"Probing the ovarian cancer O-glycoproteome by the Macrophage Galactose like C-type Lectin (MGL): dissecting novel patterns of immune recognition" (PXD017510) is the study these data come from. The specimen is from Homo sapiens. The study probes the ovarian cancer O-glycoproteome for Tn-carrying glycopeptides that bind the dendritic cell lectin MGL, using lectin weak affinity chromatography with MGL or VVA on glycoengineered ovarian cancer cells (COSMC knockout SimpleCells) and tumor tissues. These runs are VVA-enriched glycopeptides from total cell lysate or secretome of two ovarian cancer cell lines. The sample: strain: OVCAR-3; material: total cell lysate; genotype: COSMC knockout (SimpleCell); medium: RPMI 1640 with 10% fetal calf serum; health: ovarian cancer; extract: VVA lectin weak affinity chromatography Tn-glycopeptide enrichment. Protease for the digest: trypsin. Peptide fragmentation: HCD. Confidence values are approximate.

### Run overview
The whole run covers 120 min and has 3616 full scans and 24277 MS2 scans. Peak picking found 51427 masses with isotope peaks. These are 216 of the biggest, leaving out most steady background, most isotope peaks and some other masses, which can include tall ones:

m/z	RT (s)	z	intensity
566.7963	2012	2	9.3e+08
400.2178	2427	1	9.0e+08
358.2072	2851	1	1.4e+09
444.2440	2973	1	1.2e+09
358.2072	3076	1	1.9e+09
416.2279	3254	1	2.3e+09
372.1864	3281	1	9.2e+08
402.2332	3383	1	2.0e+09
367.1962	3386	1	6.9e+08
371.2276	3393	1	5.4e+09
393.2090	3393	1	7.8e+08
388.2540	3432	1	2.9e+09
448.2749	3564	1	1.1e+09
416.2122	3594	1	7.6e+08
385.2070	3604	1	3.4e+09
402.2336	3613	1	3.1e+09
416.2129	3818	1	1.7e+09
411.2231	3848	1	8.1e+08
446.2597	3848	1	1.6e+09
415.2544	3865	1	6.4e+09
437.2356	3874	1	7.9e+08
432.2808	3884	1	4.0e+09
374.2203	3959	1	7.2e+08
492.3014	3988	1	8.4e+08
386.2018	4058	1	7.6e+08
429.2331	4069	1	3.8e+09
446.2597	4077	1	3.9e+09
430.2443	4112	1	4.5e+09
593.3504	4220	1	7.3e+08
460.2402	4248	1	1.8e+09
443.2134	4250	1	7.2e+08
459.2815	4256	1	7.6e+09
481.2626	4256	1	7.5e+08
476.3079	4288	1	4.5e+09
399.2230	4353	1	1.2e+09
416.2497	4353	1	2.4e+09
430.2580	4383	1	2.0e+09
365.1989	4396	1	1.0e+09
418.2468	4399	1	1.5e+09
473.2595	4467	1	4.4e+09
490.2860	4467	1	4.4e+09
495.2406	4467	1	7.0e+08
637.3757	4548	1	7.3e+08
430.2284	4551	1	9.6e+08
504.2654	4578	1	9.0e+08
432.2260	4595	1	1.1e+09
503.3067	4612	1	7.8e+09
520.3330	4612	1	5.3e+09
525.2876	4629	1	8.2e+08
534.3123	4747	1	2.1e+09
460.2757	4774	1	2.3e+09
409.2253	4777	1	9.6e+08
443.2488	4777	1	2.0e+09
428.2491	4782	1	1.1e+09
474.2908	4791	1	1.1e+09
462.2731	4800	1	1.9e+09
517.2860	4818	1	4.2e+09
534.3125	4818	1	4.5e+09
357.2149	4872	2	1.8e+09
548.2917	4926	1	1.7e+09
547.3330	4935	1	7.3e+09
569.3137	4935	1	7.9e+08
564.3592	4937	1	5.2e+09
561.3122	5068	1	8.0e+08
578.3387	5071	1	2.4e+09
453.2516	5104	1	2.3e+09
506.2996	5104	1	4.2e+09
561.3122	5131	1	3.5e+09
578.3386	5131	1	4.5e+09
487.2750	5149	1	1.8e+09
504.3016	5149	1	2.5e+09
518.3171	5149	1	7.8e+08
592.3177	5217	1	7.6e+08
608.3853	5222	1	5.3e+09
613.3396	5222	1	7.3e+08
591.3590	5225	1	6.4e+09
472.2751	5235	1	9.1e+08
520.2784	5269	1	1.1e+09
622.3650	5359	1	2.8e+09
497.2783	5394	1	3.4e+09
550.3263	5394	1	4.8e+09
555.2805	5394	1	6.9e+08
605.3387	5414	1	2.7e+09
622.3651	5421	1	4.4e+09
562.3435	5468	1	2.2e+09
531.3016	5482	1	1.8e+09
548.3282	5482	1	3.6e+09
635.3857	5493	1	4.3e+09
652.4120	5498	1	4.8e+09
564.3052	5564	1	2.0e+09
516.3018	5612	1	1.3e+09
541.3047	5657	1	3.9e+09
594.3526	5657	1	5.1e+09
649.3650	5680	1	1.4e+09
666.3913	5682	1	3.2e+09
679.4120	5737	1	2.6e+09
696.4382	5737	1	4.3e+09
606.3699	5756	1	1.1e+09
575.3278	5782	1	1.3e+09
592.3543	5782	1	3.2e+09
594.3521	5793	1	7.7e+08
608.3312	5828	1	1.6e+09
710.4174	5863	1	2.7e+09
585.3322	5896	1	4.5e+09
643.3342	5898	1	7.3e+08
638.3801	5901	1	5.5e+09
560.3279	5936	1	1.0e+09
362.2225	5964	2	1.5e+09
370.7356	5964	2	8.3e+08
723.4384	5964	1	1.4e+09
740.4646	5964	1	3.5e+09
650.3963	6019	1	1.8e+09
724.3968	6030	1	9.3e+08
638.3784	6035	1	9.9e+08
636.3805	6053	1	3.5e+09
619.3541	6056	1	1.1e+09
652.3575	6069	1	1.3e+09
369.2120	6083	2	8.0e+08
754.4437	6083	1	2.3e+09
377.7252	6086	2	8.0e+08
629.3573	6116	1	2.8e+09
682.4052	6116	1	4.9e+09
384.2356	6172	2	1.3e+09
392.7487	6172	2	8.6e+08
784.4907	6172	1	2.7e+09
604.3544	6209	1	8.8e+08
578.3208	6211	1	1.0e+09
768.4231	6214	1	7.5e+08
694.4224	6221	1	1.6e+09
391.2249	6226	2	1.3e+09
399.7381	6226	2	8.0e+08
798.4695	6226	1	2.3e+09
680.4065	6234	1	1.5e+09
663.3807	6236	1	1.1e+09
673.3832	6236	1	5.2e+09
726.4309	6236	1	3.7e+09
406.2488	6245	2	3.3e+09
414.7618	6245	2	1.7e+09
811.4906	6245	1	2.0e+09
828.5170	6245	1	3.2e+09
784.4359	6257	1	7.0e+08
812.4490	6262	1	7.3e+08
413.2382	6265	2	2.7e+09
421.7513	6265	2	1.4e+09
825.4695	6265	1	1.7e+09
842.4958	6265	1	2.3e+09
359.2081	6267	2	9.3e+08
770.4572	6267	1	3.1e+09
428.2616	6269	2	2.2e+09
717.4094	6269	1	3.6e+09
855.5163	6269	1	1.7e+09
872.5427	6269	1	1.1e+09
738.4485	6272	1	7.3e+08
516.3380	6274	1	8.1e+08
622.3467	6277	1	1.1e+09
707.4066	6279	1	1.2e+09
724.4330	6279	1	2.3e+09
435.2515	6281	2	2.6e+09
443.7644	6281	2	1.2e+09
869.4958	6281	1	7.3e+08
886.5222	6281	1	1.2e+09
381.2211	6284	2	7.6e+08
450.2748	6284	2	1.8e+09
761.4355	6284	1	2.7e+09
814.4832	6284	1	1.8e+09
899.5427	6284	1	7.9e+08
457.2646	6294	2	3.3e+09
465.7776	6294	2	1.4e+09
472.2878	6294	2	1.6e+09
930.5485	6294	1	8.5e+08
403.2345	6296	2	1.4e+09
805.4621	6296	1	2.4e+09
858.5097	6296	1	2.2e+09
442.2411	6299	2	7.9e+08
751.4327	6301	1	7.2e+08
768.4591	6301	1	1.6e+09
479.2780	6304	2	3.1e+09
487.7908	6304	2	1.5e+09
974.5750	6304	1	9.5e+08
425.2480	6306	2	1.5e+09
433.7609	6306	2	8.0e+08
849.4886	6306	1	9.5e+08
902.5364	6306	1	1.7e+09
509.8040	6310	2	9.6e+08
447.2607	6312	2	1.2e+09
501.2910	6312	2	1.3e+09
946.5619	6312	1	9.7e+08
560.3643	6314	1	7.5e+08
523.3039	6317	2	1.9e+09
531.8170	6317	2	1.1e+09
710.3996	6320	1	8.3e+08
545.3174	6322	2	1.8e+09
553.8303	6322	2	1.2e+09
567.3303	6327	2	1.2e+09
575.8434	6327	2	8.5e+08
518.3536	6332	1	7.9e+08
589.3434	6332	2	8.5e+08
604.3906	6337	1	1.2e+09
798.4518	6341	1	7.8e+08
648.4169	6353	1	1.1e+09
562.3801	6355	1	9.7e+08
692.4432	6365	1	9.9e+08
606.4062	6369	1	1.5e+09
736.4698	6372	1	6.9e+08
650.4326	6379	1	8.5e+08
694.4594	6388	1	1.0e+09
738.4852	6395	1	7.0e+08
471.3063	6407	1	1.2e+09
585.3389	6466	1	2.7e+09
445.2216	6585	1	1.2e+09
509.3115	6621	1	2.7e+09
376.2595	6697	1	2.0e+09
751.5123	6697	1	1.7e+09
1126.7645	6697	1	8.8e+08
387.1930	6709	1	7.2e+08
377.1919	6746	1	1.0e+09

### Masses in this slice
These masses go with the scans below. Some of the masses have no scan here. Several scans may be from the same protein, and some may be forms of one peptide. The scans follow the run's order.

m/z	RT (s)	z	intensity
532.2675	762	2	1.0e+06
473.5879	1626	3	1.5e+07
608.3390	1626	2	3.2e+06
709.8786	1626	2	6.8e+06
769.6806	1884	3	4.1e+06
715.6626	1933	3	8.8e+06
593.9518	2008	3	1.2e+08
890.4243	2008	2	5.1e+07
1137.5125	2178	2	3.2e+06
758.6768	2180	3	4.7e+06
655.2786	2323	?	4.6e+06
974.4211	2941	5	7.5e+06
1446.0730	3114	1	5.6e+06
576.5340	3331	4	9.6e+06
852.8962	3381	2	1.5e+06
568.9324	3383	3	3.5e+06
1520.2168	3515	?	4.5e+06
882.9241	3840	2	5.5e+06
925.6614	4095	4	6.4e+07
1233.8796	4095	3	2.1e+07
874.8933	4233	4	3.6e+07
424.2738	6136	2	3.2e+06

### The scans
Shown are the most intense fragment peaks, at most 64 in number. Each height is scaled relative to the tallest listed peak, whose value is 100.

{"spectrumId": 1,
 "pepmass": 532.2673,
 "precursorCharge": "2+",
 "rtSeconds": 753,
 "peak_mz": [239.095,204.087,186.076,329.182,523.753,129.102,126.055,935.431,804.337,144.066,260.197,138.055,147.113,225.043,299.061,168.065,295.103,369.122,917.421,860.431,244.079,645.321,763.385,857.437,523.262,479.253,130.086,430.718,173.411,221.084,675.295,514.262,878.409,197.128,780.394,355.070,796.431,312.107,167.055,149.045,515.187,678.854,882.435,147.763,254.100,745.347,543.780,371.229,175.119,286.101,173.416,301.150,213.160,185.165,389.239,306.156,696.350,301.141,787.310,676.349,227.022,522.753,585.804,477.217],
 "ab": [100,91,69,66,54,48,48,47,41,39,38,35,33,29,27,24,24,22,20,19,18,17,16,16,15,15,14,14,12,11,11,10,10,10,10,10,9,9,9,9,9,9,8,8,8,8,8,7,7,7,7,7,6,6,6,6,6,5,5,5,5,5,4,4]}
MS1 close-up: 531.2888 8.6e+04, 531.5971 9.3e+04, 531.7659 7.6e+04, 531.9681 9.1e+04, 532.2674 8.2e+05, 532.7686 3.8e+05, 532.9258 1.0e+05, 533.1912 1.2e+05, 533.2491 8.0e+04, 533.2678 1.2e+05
Peaks accounted for: 147.113 [y1], 260.197 [y2], 389.239 [y3], 676.349 [y6], 763.385 [y7], 878.409 [y8], 935.431 [y9], 301.150 [b3], 675.295 [b7], 804.337 [b8], 917.421 [b9], 129.102 [y1-H2O], 130.086 [y1-NH3], 371.229 [y3-H2O], 787.310 [b8-NH3], 523.262 [precursor-H2O^2+], 523.753 [precursor-NH3^2+]
Best candidate: KGDSSAEELK
Assignment confidence: 0.99
Other possibilities: none in contention
From: Large ribosomal subunit protein eL13 (RPL13, P26373)

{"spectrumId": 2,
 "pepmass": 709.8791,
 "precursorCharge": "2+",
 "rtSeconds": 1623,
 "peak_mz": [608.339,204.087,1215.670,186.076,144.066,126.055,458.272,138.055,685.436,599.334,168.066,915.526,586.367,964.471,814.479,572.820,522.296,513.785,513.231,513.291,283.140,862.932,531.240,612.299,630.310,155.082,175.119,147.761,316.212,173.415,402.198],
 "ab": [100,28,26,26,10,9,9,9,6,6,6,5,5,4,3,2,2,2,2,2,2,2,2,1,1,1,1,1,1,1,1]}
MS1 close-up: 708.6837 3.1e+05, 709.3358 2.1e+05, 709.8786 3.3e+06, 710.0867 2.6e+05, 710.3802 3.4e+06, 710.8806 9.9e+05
Peaks accounted for: 175.119 [y1], 458.272 [y4], 586.367 [y5], 685.436 [y6], 814.479 [y7], 915.526 [y8], 522.296 [y9^2+], 572.820 [y10^2+], 402.198 [b4], 531.240 [b5], 630.310 [b6], 513.291 [y9-H2O^2+], 513.785 [y9-NH3^2+], 155.082 [b2-H2O], 283.140 [b3-H2O], 513.231 [b5-H2O], 612.299 [b6-H2O], 138.055 [HexNAc fragment oxonium], 144.066 [HexNAc fragment oxonium], 168.066 [HexNAc-2H2O oxonium], 186.076 [HexNAc-H2O oxonium], 204.087 [HexNAc oxonium], 608.339 [Y0^2+], 1215.670 [Y0]
Best candidate: ATQTEVKPSVR + O-linked sugar of composition HexNAc1 (+203.079 Da) (site open)
Assignment confidence: 0.90
Other possibilities: none in contention
From: Endothelial lipase (LIPG, Q9Y5X9)

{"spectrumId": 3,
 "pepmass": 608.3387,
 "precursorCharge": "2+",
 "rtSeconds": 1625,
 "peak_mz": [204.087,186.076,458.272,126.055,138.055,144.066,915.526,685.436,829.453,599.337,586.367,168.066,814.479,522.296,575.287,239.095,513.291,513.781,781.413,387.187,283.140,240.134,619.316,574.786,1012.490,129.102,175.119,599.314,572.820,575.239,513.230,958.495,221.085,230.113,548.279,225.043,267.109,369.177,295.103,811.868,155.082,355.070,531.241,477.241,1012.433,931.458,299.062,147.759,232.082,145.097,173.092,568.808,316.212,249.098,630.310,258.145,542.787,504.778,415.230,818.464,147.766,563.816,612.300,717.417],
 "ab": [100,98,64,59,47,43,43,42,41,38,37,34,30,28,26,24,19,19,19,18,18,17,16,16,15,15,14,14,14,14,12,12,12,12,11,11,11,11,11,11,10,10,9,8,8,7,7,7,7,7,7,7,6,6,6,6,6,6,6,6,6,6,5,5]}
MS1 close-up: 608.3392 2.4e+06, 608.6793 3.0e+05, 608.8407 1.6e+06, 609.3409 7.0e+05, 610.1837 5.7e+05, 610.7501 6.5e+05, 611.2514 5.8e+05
Peaks accounted for: 175.119 [y1], 458.272 [y4], 586.367 [y5], 685.436 [y6], 814.479 [y7], 915.526 [y8], 522.296 [y9^2+], 572.820 [y10^2+], 173.092 [b2], 531.241 [b5], 630.310 [b6], 513.291 [y9-H2O^2+], 513.781 [y9-NH3^2+], 563.816 [y10-H2O^2+], 155.082 [b2-H2O], 283.140 [b3-H2O], 513.230 [b5-H2O], 612.300 [b6-H2O], 145.097 [a2], 599.337 [precursor-H2O^2+]
Best candidate: ATQTEVKPSVR
Assignment confidence: 0.99
Other possibilities: none in contention
From: Endothelial lipase (LIPG, Q9Y5X9)

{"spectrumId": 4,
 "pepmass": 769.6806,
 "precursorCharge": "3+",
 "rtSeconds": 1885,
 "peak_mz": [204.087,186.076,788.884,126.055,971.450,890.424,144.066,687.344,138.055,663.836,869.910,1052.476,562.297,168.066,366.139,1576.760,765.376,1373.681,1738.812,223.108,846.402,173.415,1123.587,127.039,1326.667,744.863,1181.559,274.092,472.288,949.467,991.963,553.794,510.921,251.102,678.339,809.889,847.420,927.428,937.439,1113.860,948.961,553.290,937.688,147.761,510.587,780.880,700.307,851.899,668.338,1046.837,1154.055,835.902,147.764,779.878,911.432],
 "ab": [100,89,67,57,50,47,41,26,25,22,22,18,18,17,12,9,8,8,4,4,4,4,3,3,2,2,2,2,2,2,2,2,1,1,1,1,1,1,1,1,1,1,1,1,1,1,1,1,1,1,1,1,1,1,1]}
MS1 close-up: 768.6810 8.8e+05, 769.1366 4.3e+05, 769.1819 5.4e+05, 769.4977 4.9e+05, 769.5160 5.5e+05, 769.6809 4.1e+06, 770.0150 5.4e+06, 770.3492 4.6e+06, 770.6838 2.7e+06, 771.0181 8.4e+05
Peaks accounted for: no ion series assigned
Best candidate: not identified

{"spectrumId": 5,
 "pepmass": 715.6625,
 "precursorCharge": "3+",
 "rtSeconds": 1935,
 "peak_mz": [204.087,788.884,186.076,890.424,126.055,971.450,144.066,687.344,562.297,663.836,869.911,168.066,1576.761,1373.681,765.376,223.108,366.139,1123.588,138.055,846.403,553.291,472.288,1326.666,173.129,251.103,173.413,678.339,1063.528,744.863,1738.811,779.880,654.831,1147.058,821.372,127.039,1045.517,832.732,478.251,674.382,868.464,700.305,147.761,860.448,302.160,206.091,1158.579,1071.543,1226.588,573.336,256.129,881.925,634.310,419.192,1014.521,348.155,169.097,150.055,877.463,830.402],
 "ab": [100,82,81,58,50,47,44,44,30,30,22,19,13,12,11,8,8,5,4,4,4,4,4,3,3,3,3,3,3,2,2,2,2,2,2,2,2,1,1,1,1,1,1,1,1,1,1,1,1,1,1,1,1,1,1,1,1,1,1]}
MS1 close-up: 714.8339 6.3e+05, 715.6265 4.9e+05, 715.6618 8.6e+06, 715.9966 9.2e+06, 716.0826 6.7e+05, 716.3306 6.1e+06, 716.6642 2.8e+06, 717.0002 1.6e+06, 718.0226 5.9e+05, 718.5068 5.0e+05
Peaks accounted for: 472.288 [y4], 573.336 [y5], 674.382 [y6], 868.464 [y8], 478.251 [y9^2+], 1123.588 [y11], 562.297 [y11^2+], 251.103 [b2], 348.155 [b3], 419.192 [b4], 700.305 [b7], 553.291 [y11-H2O^2+], 223.108 [a2], 138.055 [HexNAc fragment oxonium], 144.066 [HexNAc fragment oxonium], 168.066 [HexNAc-2H2O oxonium], 186.076 [HexNAc-H2O oxonium], 204.087 [HexNAc oxonium], 366.139 [HexHexNAc oxonium], 687.344 [Y0^2+], 788.884 [Y1^2+], 1373.681 [Y0], 1576.761 [Y1], 169.097 [internal PA], 256.129 [internal PAS]
Best candidate: SYPASGHTTPLSR plus O-linked sugar of composition HexNAc3Hex1 (+771.291 Da), site not determined
Assignment confidence: 0.90
Other possibilities: none in contention
From: Nidogen-2 (NID2, Q14112)

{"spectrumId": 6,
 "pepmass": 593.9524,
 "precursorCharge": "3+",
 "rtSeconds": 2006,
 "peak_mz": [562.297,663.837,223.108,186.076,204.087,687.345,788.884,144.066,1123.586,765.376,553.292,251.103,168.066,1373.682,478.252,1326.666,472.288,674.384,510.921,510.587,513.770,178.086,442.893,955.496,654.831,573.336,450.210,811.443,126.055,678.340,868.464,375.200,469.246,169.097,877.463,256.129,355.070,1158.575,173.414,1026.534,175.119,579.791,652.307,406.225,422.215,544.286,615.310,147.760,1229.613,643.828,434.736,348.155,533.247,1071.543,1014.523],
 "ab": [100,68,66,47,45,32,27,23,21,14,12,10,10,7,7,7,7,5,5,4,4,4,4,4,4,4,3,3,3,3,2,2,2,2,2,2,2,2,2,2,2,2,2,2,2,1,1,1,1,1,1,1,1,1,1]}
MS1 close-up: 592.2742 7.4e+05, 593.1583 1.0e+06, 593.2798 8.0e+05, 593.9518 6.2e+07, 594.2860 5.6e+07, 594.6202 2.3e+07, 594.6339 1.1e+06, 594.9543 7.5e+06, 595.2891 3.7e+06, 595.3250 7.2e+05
Peaks accounted for: 175.119 [y1], 472.288 [y4], 573.336 [y5], 674.384 [y6], 811.443 [y7], 406.225 [y7^2+], 868.464 [y8], 434.736 [y8^2+], 1158.575 [y9], 579.791 [y9^2+], 1229.613 [y10], 615.310 [y10^2+], 1326.666 [y11], 663.837 [y11^2+], 442.893 [y11^3+], 654.831 [y11-H2O^2+]
Best candidate: S[HexNAc]YPAS[HexNAc]GHTTPLSR
Assignment confidence: 0.85
Other possibilities: none in contention
From: Nidogen-2 (NID2, Q14112)

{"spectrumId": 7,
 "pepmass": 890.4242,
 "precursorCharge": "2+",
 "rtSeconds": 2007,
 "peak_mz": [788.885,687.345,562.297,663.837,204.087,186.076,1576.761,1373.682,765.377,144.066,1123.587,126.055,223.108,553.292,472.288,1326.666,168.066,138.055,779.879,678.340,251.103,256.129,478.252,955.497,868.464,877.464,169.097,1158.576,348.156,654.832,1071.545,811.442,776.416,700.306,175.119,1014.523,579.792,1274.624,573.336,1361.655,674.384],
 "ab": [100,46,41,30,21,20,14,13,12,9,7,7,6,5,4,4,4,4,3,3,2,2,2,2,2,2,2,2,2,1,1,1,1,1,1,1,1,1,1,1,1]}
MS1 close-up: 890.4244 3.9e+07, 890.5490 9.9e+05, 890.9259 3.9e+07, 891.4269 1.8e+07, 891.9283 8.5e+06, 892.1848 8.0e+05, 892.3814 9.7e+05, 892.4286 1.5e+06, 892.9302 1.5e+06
Peaks accounted for: no ion series assigned
Best candidate: no confident match

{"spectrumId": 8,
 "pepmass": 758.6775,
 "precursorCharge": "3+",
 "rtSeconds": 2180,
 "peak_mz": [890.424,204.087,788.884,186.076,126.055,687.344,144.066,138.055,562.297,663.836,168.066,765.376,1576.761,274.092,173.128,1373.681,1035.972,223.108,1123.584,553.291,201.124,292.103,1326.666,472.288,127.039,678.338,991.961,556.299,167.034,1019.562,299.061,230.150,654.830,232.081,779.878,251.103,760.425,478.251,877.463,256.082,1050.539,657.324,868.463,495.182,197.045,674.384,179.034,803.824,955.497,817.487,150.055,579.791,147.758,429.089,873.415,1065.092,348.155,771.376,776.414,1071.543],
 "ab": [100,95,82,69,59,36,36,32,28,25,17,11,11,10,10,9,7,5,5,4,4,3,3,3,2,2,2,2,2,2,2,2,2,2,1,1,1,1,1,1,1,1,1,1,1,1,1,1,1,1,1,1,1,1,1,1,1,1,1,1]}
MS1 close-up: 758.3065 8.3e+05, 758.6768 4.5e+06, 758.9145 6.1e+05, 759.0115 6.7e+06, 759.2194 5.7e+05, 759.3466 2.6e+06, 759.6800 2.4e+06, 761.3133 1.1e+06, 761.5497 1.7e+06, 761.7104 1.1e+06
Peaks accounted for: 472.288 [y4], 674.384 [y6], 868.463 [y8], 955.497 [y9], 478.251 [y9^2+], 1123.584 [y11], 562.297 [y11^2+], 251.103 [b2], 348.155 [b3], 553.291 [y11-H2O^2+], 223.108 [a2], 138.055 [HexNAc fragment oxonium], 144.066 [HexNAc fragment oxonium], 168.066 [HexNAc-2H2O oxonium], 186.076 [HexNAc-H2O oxonium], 204.087 [HexNAc oxonium], 274.092 [NeuAc-H2O oxonium], 292.103 [NeuAc oxonium], 687.344 [Y0^2+], 788.884 [Y1^2+], 1373.681 [Y0], 1576.761 [Y1], 173.128 [internal LS-CO], 201.124 [internal LS]
Best candidate: SYPASGHTTPLSR with O-linked sugar of composition HexNAc3NeuAc1 (+900.334 Da); the site is not settled
Assignment confidence: 0.90
Other possibilities: none in contention
From: Nidogen-2 (NID2, Q14112)

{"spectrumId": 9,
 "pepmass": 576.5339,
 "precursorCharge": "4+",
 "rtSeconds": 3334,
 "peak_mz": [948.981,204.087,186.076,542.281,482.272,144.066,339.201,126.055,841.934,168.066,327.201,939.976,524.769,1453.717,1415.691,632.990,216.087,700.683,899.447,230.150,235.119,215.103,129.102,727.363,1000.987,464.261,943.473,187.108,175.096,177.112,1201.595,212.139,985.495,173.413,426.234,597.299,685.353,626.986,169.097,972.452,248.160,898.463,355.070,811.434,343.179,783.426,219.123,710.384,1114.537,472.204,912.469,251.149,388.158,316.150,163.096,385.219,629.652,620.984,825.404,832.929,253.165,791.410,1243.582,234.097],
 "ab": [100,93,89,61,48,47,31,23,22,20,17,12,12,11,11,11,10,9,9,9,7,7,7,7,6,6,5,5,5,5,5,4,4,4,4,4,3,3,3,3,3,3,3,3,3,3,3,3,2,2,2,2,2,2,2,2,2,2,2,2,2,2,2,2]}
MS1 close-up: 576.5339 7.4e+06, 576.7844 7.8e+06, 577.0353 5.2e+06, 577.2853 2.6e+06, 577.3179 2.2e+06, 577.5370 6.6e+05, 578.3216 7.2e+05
Peaks accounted for: 248.160 [y2], 385.219 [y3], 482.272 [y4], 597.299 [y5], 710.384 [y6], 811.434 [y7], 215.103 [b2], 316.150 [b3], 783.426 [b7], 912.469 [b8], 129.102 [y1-H2O], 230.150 [y2-H2O], 464.261 [y4-H2O], 426.234 [b4-H2O], 187.108 [a2]
Best candidate: VDTKPLEES[HexNAc]S[HexNAc]TLDPHTK
Assignment confidence: 0.30
Other possibilities: none in contention
From: Nidogen-2 (NID2, Q14112), if the peptide is right

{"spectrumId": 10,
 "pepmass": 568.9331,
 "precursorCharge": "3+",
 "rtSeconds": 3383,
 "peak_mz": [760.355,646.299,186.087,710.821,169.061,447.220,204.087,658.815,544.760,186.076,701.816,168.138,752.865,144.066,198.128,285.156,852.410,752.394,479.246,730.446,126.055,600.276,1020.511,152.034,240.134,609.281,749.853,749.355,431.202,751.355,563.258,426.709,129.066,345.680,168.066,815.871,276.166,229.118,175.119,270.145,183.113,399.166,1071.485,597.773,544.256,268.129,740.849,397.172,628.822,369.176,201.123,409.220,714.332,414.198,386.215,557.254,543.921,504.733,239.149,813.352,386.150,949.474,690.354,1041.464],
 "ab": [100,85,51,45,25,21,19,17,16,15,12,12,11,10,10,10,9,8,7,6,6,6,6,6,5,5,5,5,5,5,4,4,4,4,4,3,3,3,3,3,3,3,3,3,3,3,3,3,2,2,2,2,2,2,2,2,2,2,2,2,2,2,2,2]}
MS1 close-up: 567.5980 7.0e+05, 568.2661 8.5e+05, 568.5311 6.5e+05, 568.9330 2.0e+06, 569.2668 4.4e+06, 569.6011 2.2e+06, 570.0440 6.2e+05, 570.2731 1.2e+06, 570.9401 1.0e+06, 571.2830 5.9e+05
Peaks accounted for: 175.119 [y1], 479.246 [y2], 447.220 [y5^2+], 504.733 [y6^2+], 597.773 [y7^2+], 646.299 [y8^2+], 710.821 [y9^2+], 760.355 [y10^2+], 186.087 [b2], 285.156 [b3], 414.198 [b4], 701.816 [y9-H2O^2+], 751.355 [y10-H2O^2+], 815.871 [y11-NH3^2+], 169.061 [b2-NH3], 268.129 [b3-NH3], 397.172 [b4-NH3], 563.258 [precursor-NH3^3+], 201.123 [internal VE-CO], 229.118 [internal VE], 399.166 [internal PWD], 813.352 [internal PWDERE]
Best candidate: GQVEPWDERET[HexNAc]R
Assignment confidence: 0.85
Other possibilities: none in contention
From: Nidogen-2 (NID2, Q14112)

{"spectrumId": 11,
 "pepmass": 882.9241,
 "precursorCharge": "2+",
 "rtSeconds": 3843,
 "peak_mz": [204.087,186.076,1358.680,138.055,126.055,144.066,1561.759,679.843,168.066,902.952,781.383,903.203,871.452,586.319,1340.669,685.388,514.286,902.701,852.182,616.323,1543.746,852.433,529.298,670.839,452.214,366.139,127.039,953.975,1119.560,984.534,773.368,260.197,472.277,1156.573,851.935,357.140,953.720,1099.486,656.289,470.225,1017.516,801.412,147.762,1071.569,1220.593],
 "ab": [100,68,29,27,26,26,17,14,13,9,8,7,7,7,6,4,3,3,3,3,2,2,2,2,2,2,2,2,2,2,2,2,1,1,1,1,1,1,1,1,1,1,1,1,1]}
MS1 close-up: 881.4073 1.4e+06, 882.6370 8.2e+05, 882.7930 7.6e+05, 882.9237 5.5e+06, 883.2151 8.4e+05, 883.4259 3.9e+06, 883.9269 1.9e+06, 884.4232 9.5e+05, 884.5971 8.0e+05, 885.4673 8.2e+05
Peaks accounted for: 260.197 [y2], 472.277 [y4], 529.298 [y5], 586.319 [y6], 685.388 [y7], 871.452 [y9], 984.534 [y10], 1561.759 [y12-NH3], 781.383 [y12-NH3^2+]
Best candidate: EGT[HexNAc]S[HexNAc]LGEVGGPDLK
Assignment confidence: 0.40
Other possibilities: none in contention
From: Nidogen-2 (NID2, Q14112), if the peptide is right

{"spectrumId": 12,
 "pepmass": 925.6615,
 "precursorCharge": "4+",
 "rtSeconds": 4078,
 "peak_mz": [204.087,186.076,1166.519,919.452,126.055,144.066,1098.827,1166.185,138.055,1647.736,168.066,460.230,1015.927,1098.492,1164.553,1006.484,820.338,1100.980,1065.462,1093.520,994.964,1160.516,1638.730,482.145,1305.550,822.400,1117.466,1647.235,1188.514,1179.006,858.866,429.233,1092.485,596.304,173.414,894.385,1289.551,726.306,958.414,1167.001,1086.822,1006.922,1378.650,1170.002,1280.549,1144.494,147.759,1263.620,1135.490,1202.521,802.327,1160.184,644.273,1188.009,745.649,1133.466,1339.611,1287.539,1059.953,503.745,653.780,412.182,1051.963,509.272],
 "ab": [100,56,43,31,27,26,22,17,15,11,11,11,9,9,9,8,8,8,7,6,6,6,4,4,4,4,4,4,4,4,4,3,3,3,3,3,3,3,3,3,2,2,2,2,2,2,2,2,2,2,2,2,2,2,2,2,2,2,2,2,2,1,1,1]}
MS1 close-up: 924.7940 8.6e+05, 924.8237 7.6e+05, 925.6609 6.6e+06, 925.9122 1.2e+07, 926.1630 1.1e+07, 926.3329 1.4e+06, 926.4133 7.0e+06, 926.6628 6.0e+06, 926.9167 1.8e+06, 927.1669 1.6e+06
Peaks accounted for: 509.272 [y4], 596.304 [y5], 822.400 [y7], 919.452 [y8], 460.230 [y8^2+], 1006.484 [y9], 503.745 [y9^2+], 1093.520 [y10], 1164.553 [y11], 1263.620 [y12], 1378.650 [y13], 994.964 [y19^2+], 820.338 [b7], 1133.466 [b10], 1305.550 [b12], 858.866 [b16^2+], 894.385 [b17^2+], 958.414 [b18^2+], 1015.927 [b19^2+], 1065.462 [b20^2+], 1100.980 [b21^2+], 1144.494 [b22^2+], 1188.009 [b23^2+], 802.327 [b7-H2O], 1287.539 [b12-H2O], 644.273 [b12-H2O^2+], 1006.922 [b19-H2O^2+], 1135.490 [b22-H2O^2+], 1179.006 [b23-H2O^2+], 138.055 [HexNAc fragment oxonium], 144.066 [HexNAc fragment oxonium], 168.066 [HexNAc-2H2O oxonium], 186.076 [HexNAc-H2O oxonium], 204.087 [HexNAc oxonium], 1098.492 [Y0^3+], 1166.185 [Y1^3+], 1647.235 [Y0^2+], 412.182 [internal PGEQ], 1098.827 [Y0^3+ isotope], 1166.519 [Y1^3+ isotope], 1188.514 [b23^2+ isotope], 1647.736 [Y0^2+ isotope]
Best candidate: EFHHGPDPTDTAPGEQAQDVASSPPESSFQK plus O-linked sugar of composition HexNAc2 (+406.159 Da), site not determined
Assignment confidence: 0.90
Other possibilities: none in contention
From: Endoplasmic reticulum resident protein 44 (ERP44, Q9BS26)

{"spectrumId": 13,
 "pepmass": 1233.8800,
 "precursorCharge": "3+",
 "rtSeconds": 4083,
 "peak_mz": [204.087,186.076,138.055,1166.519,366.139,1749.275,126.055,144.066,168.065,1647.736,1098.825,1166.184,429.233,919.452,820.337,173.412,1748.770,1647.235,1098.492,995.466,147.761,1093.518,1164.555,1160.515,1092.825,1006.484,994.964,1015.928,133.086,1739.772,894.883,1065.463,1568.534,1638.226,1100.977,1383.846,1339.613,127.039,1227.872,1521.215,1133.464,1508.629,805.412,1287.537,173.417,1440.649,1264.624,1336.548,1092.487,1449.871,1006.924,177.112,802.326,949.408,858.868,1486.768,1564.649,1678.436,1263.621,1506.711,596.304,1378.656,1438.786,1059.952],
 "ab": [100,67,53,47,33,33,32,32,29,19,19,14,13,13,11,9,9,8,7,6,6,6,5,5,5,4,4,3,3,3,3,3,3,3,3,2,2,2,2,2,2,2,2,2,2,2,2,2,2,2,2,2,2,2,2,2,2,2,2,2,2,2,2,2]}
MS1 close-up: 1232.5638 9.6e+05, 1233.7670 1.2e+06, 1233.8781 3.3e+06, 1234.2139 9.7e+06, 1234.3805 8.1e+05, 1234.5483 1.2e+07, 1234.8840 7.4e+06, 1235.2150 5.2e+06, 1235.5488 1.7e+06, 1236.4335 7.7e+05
Peaks accounted for: 596.304 [y5], 919.452 [y8], 1006.484 [y9], 1093.518 [y10], 1164.555 [y11], 1263.621 [y12], 1378.656 [y13], 1506.711 [y14], 994.964 [y19^2+], 1440.649 [y24^2+], 820.337 [b7], 1336.548 [b10], 802.326 [b7-H2O], 1227.872 [precursor-H2O^3+], 995.466 [y19^2+ isotope], 1264.624 [y12 isotope]
Best candidate: EFHHGPDPT[HexNAc]DT[HexNAc]APGEQAQDVASSPPESSFQK
Assignment confidence: 0.35
Other possibilities: none in contention
From: Endoplasmic reticulum resident protein 44 (ERP44, Q9BS26), if the peptide is right

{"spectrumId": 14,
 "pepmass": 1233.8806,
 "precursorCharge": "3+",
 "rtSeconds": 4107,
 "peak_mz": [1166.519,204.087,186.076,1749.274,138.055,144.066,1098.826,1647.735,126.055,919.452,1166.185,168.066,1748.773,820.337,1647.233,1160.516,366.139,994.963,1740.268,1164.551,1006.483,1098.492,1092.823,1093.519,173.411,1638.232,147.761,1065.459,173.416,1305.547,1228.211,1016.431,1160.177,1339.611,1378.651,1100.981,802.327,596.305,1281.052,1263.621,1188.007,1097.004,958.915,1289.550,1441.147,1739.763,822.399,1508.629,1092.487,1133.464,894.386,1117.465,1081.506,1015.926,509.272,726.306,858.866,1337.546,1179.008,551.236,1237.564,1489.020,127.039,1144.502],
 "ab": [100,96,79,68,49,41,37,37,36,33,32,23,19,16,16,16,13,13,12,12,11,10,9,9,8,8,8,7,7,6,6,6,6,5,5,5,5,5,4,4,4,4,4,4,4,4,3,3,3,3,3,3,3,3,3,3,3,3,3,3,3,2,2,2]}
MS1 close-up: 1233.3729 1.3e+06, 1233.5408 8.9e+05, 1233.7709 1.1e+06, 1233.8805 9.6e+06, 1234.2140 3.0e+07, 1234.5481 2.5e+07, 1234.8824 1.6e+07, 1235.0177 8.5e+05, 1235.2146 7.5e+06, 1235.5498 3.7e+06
Peaks accounted for: no ion series assigned
Best candidate: not identified

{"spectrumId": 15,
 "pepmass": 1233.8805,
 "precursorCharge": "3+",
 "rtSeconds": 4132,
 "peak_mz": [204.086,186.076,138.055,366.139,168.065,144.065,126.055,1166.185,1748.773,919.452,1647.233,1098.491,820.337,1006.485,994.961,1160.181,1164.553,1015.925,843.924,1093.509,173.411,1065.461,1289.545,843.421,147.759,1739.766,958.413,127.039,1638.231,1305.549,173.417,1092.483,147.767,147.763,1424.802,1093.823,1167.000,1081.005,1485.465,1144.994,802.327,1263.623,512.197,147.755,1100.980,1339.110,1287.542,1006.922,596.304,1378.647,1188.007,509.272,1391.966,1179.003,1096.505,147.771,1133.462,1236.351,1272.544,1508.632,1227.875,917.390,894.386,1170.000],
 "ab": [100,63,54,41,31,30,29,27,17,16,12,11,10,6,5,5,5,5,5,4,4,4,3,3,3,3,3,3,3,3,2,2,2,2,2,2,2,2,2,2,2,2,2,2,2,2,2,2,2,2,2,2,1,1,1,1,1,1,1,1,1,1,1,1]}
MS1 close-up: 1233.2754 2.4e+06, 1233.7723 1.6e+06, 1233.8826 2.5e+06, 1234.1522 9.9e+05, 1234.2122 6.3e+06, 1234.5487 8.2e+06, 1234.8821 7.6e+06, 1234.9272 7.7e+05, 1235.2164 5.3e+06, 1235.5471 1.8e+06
Peaks accounted for: no ion series assigned
Best candidate: no peptide assigned

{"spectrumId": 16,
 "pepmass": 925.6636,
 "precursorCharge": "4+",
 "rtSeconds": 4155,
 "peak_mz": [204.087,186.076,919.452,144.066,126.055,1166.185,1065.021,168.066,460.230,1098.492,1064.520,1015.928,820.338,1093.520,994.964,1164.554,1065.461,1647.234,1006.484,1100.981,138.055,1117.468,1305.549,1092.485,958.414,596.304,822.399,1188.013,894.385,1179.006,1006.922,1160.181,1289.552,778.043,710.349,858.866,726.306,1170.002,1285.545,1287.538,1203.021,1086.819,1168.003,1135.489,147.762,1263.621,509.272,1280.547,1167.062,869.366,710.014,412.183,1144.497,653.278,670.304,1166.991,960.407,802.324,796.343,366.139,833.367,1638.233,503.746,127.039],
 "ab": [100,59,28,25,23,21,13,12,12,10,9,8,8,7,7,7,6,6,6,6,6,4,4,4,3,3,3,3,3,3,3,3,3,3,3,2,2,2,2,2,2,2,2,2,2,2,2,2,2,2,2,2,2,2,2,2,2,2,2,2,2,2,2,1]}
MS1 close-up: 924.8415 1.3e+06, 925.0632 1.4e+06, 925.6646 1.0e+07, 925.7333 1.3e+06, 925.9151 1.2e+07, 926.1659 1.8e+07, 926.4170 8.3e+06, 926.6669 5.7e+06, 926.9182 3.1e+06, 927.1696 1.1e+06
Peaks accounted for: 509.272 [y4], 596.304 [y5], 822.399 [y7], 919.452 [y8], 460.230 [y8^2+], 820.338 [b7], 1305.549 [b12], 653.278 [b12^2+], 858.866 [b16^2+], 894.385 [b17^2+], 958.414 [b18^2+], 1015.928 [b19^2+], 1065.461 [b20^2+], 1100.981 [b21^2+], 802.324 [b7-H2O], 1287.538 [b12-H2O], 1006.922 [b19-H2O^2+], 412.183 [internal PGEQ]
Best candidate: EFHHGPDPTDTAPGEQAQDVAS[HexNAc]S[HexNAc]PPESSFQK
Assignment confidence: 0.40
Other possibilities: none in contention
From: Endoplasmic reticulum resident protein 44 (ERP44, Q9BS26), if the peptide is right

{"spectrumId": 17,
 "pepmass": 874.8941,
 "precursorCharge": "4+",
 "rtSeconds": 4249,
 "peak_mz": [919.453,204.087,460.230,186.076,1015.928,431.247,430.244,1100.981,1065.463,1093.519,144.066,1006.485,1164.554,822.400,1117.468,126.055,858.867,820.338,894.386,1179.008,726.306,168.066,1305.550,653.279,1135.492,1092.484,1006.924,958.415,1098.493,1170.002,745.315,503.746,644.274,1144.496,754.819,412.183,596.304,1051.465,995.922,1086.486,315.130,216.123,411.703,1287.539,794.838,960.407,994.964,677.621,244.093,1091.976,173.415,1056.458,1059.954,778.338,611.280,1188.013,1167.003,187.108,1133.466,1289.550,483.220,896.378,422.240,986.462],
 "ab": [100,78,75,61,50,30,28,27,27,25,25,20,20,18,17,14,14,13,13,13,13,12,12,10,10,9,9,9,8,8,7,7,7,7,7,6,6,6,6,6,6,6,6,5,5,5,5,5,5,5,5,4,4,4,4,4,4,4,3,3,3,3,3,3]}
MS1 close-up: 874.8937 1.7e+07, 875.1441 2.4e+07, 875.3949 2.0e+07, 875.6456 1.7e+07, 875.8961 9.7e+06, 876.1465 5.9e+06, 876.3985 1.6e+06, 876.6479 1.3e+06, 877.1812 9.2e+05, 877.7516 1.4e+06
Peaks accounted for: no ion series assigned
Best candidate: unassigned

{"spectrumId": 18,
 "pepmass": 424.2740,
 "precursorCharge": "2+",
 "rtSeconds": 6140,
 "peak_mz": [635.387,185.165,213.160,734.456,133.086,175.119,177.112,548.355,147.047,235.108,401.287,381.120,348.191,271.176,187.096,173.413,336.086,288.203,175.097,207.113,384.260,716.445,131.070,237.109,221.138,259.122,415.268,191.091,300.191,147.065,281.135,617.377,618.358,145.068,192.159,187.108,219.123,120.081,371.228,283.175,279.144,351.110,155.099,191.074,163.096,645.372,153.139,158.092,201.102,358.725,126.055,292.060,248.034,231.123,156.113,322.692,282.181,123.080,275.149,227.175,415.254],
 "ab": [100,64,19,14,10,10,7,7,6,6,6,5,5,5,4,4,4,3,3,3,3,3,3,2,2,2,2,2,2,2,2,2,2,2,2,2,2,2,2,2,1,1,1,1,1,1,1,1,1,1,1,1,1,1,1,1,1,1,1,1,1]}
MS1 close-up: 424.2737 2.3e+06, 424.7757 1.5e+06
Peaks accounted for: 175.119 [y1], 288.203 [y2], 401.287 [y3], 548.355 [y4], 635.387 [y5], 734.456 [y6], 213.160 [b2], 300.191 [b3], 158.092 [y1-NH3], 271.176 [y2-NH3], 384.260 [y3-NH3], 617.377 [y5-H2O], 618.358 [y5-NH3], 716.445 [y6-H2O], 358.725 [y6-H2O^2+], 282.181 [b3-H2O], 185.165 [a2], 415.268 [precursor-H2O^2+], 187.108 [internal VS], 207.113 [internal SF-CO], 227.175 [internal LL], 235.108 [internal SF], 348.191 [internal SFL], 120.081 [Imm-F]
Best candidate: IVSFLLR
Assignment confidence: 0.99
Other possibilities: none in contention
From: 3 beta-hydroxysteroid dehydrogenase/Delta 5-->4-isomerase type 1 (HSD3B1, P14060) (or a close relative)

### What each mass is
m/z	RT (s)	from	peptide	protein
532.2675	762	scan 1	KGDSSAEELK	RPL13
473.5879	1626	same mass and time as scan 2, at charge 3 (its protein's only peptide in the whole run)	ATQTEVKPSVR and O-linked sugar of composition HexNAc1 (+203.079 Da), position not fixed by the fragments	LIPG (rests on one peptide)
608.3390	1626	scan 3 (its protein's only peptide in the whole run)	ATQTEVKPSVR	LIPG (rests on one peptide)
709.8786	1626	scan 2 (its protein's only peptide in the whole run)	ATQTEVKPSVR and O-linked sugar of composition HexNAc1 (+203.079 Da), position not fixed by the fragments	LIPG (rests on one peptide)
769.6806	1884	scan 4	unknown	-
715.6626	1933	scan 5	SYPASGHTTPLSR and O-linked sugar of composition HexNAc3Hex1 (+771.291 Da), position not fixed by the fragments	NID2
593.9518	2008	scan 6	S[HexNAc]YPAS[HexNAc]GHTTPLSR	NID2
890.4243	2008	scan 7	unknown	-
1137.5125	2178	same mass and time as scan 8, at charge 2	SYPASGHTTPLSR and O-linked sugar of composition HexNAc3NeuAc1 (+900.334 Da), position not fixed by the fragments	NID2
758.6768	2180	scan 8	SYPASGHTTPLSR, carrying O-linked sugar of composition HexNAc3NeuAc1 (+900.334 Da) at an undetermined site	NID2
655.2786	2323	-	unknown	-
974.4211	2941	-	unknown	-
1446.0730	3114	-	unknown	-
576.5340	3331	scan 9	VDTKPLEES[HexNAc]S[HexNAc]TLDPHTK (only a guess)	NID2, if the peptide is right
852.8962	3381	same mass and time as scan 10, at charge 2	GQVEPWDERET[HexNAc]R	NID2
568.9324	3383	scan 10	GQVEPWDERET[HexNAc]R	NID2
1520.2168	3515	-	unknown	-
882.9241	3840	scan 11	EGT[HexNAc]S[HexNAc]LGEVGGPDLK (only a guess)	NID2, if the peptide is right
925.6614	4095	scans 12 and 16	EFHHGPDPTDTAPGEQAQDVASSPPESSFQK + O-linked sugar of composition HexNAc2 (+406.159 Da) (site open)	ERP44
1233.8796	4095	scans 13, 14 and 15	EFHHGPDPT[HexNAc]DT[HexNAc]APGEQAQDVASSPPESSFQK (only a guess)	ERP44, if the peptide is right
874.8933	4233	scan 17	unknown	-
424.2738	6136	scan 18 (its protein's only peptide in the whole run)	IVSFLLR	HSD3B1 (or a close relative) (rests on one peptide)

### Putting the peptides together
- Scans 5, 6, 8 and 10: 2 peptides of Nidogen-2 (NID2, Q14112). These scans cover residues 381-392 and 448-460 of its 1375 residues. Scans 9 and 11 may belong here too.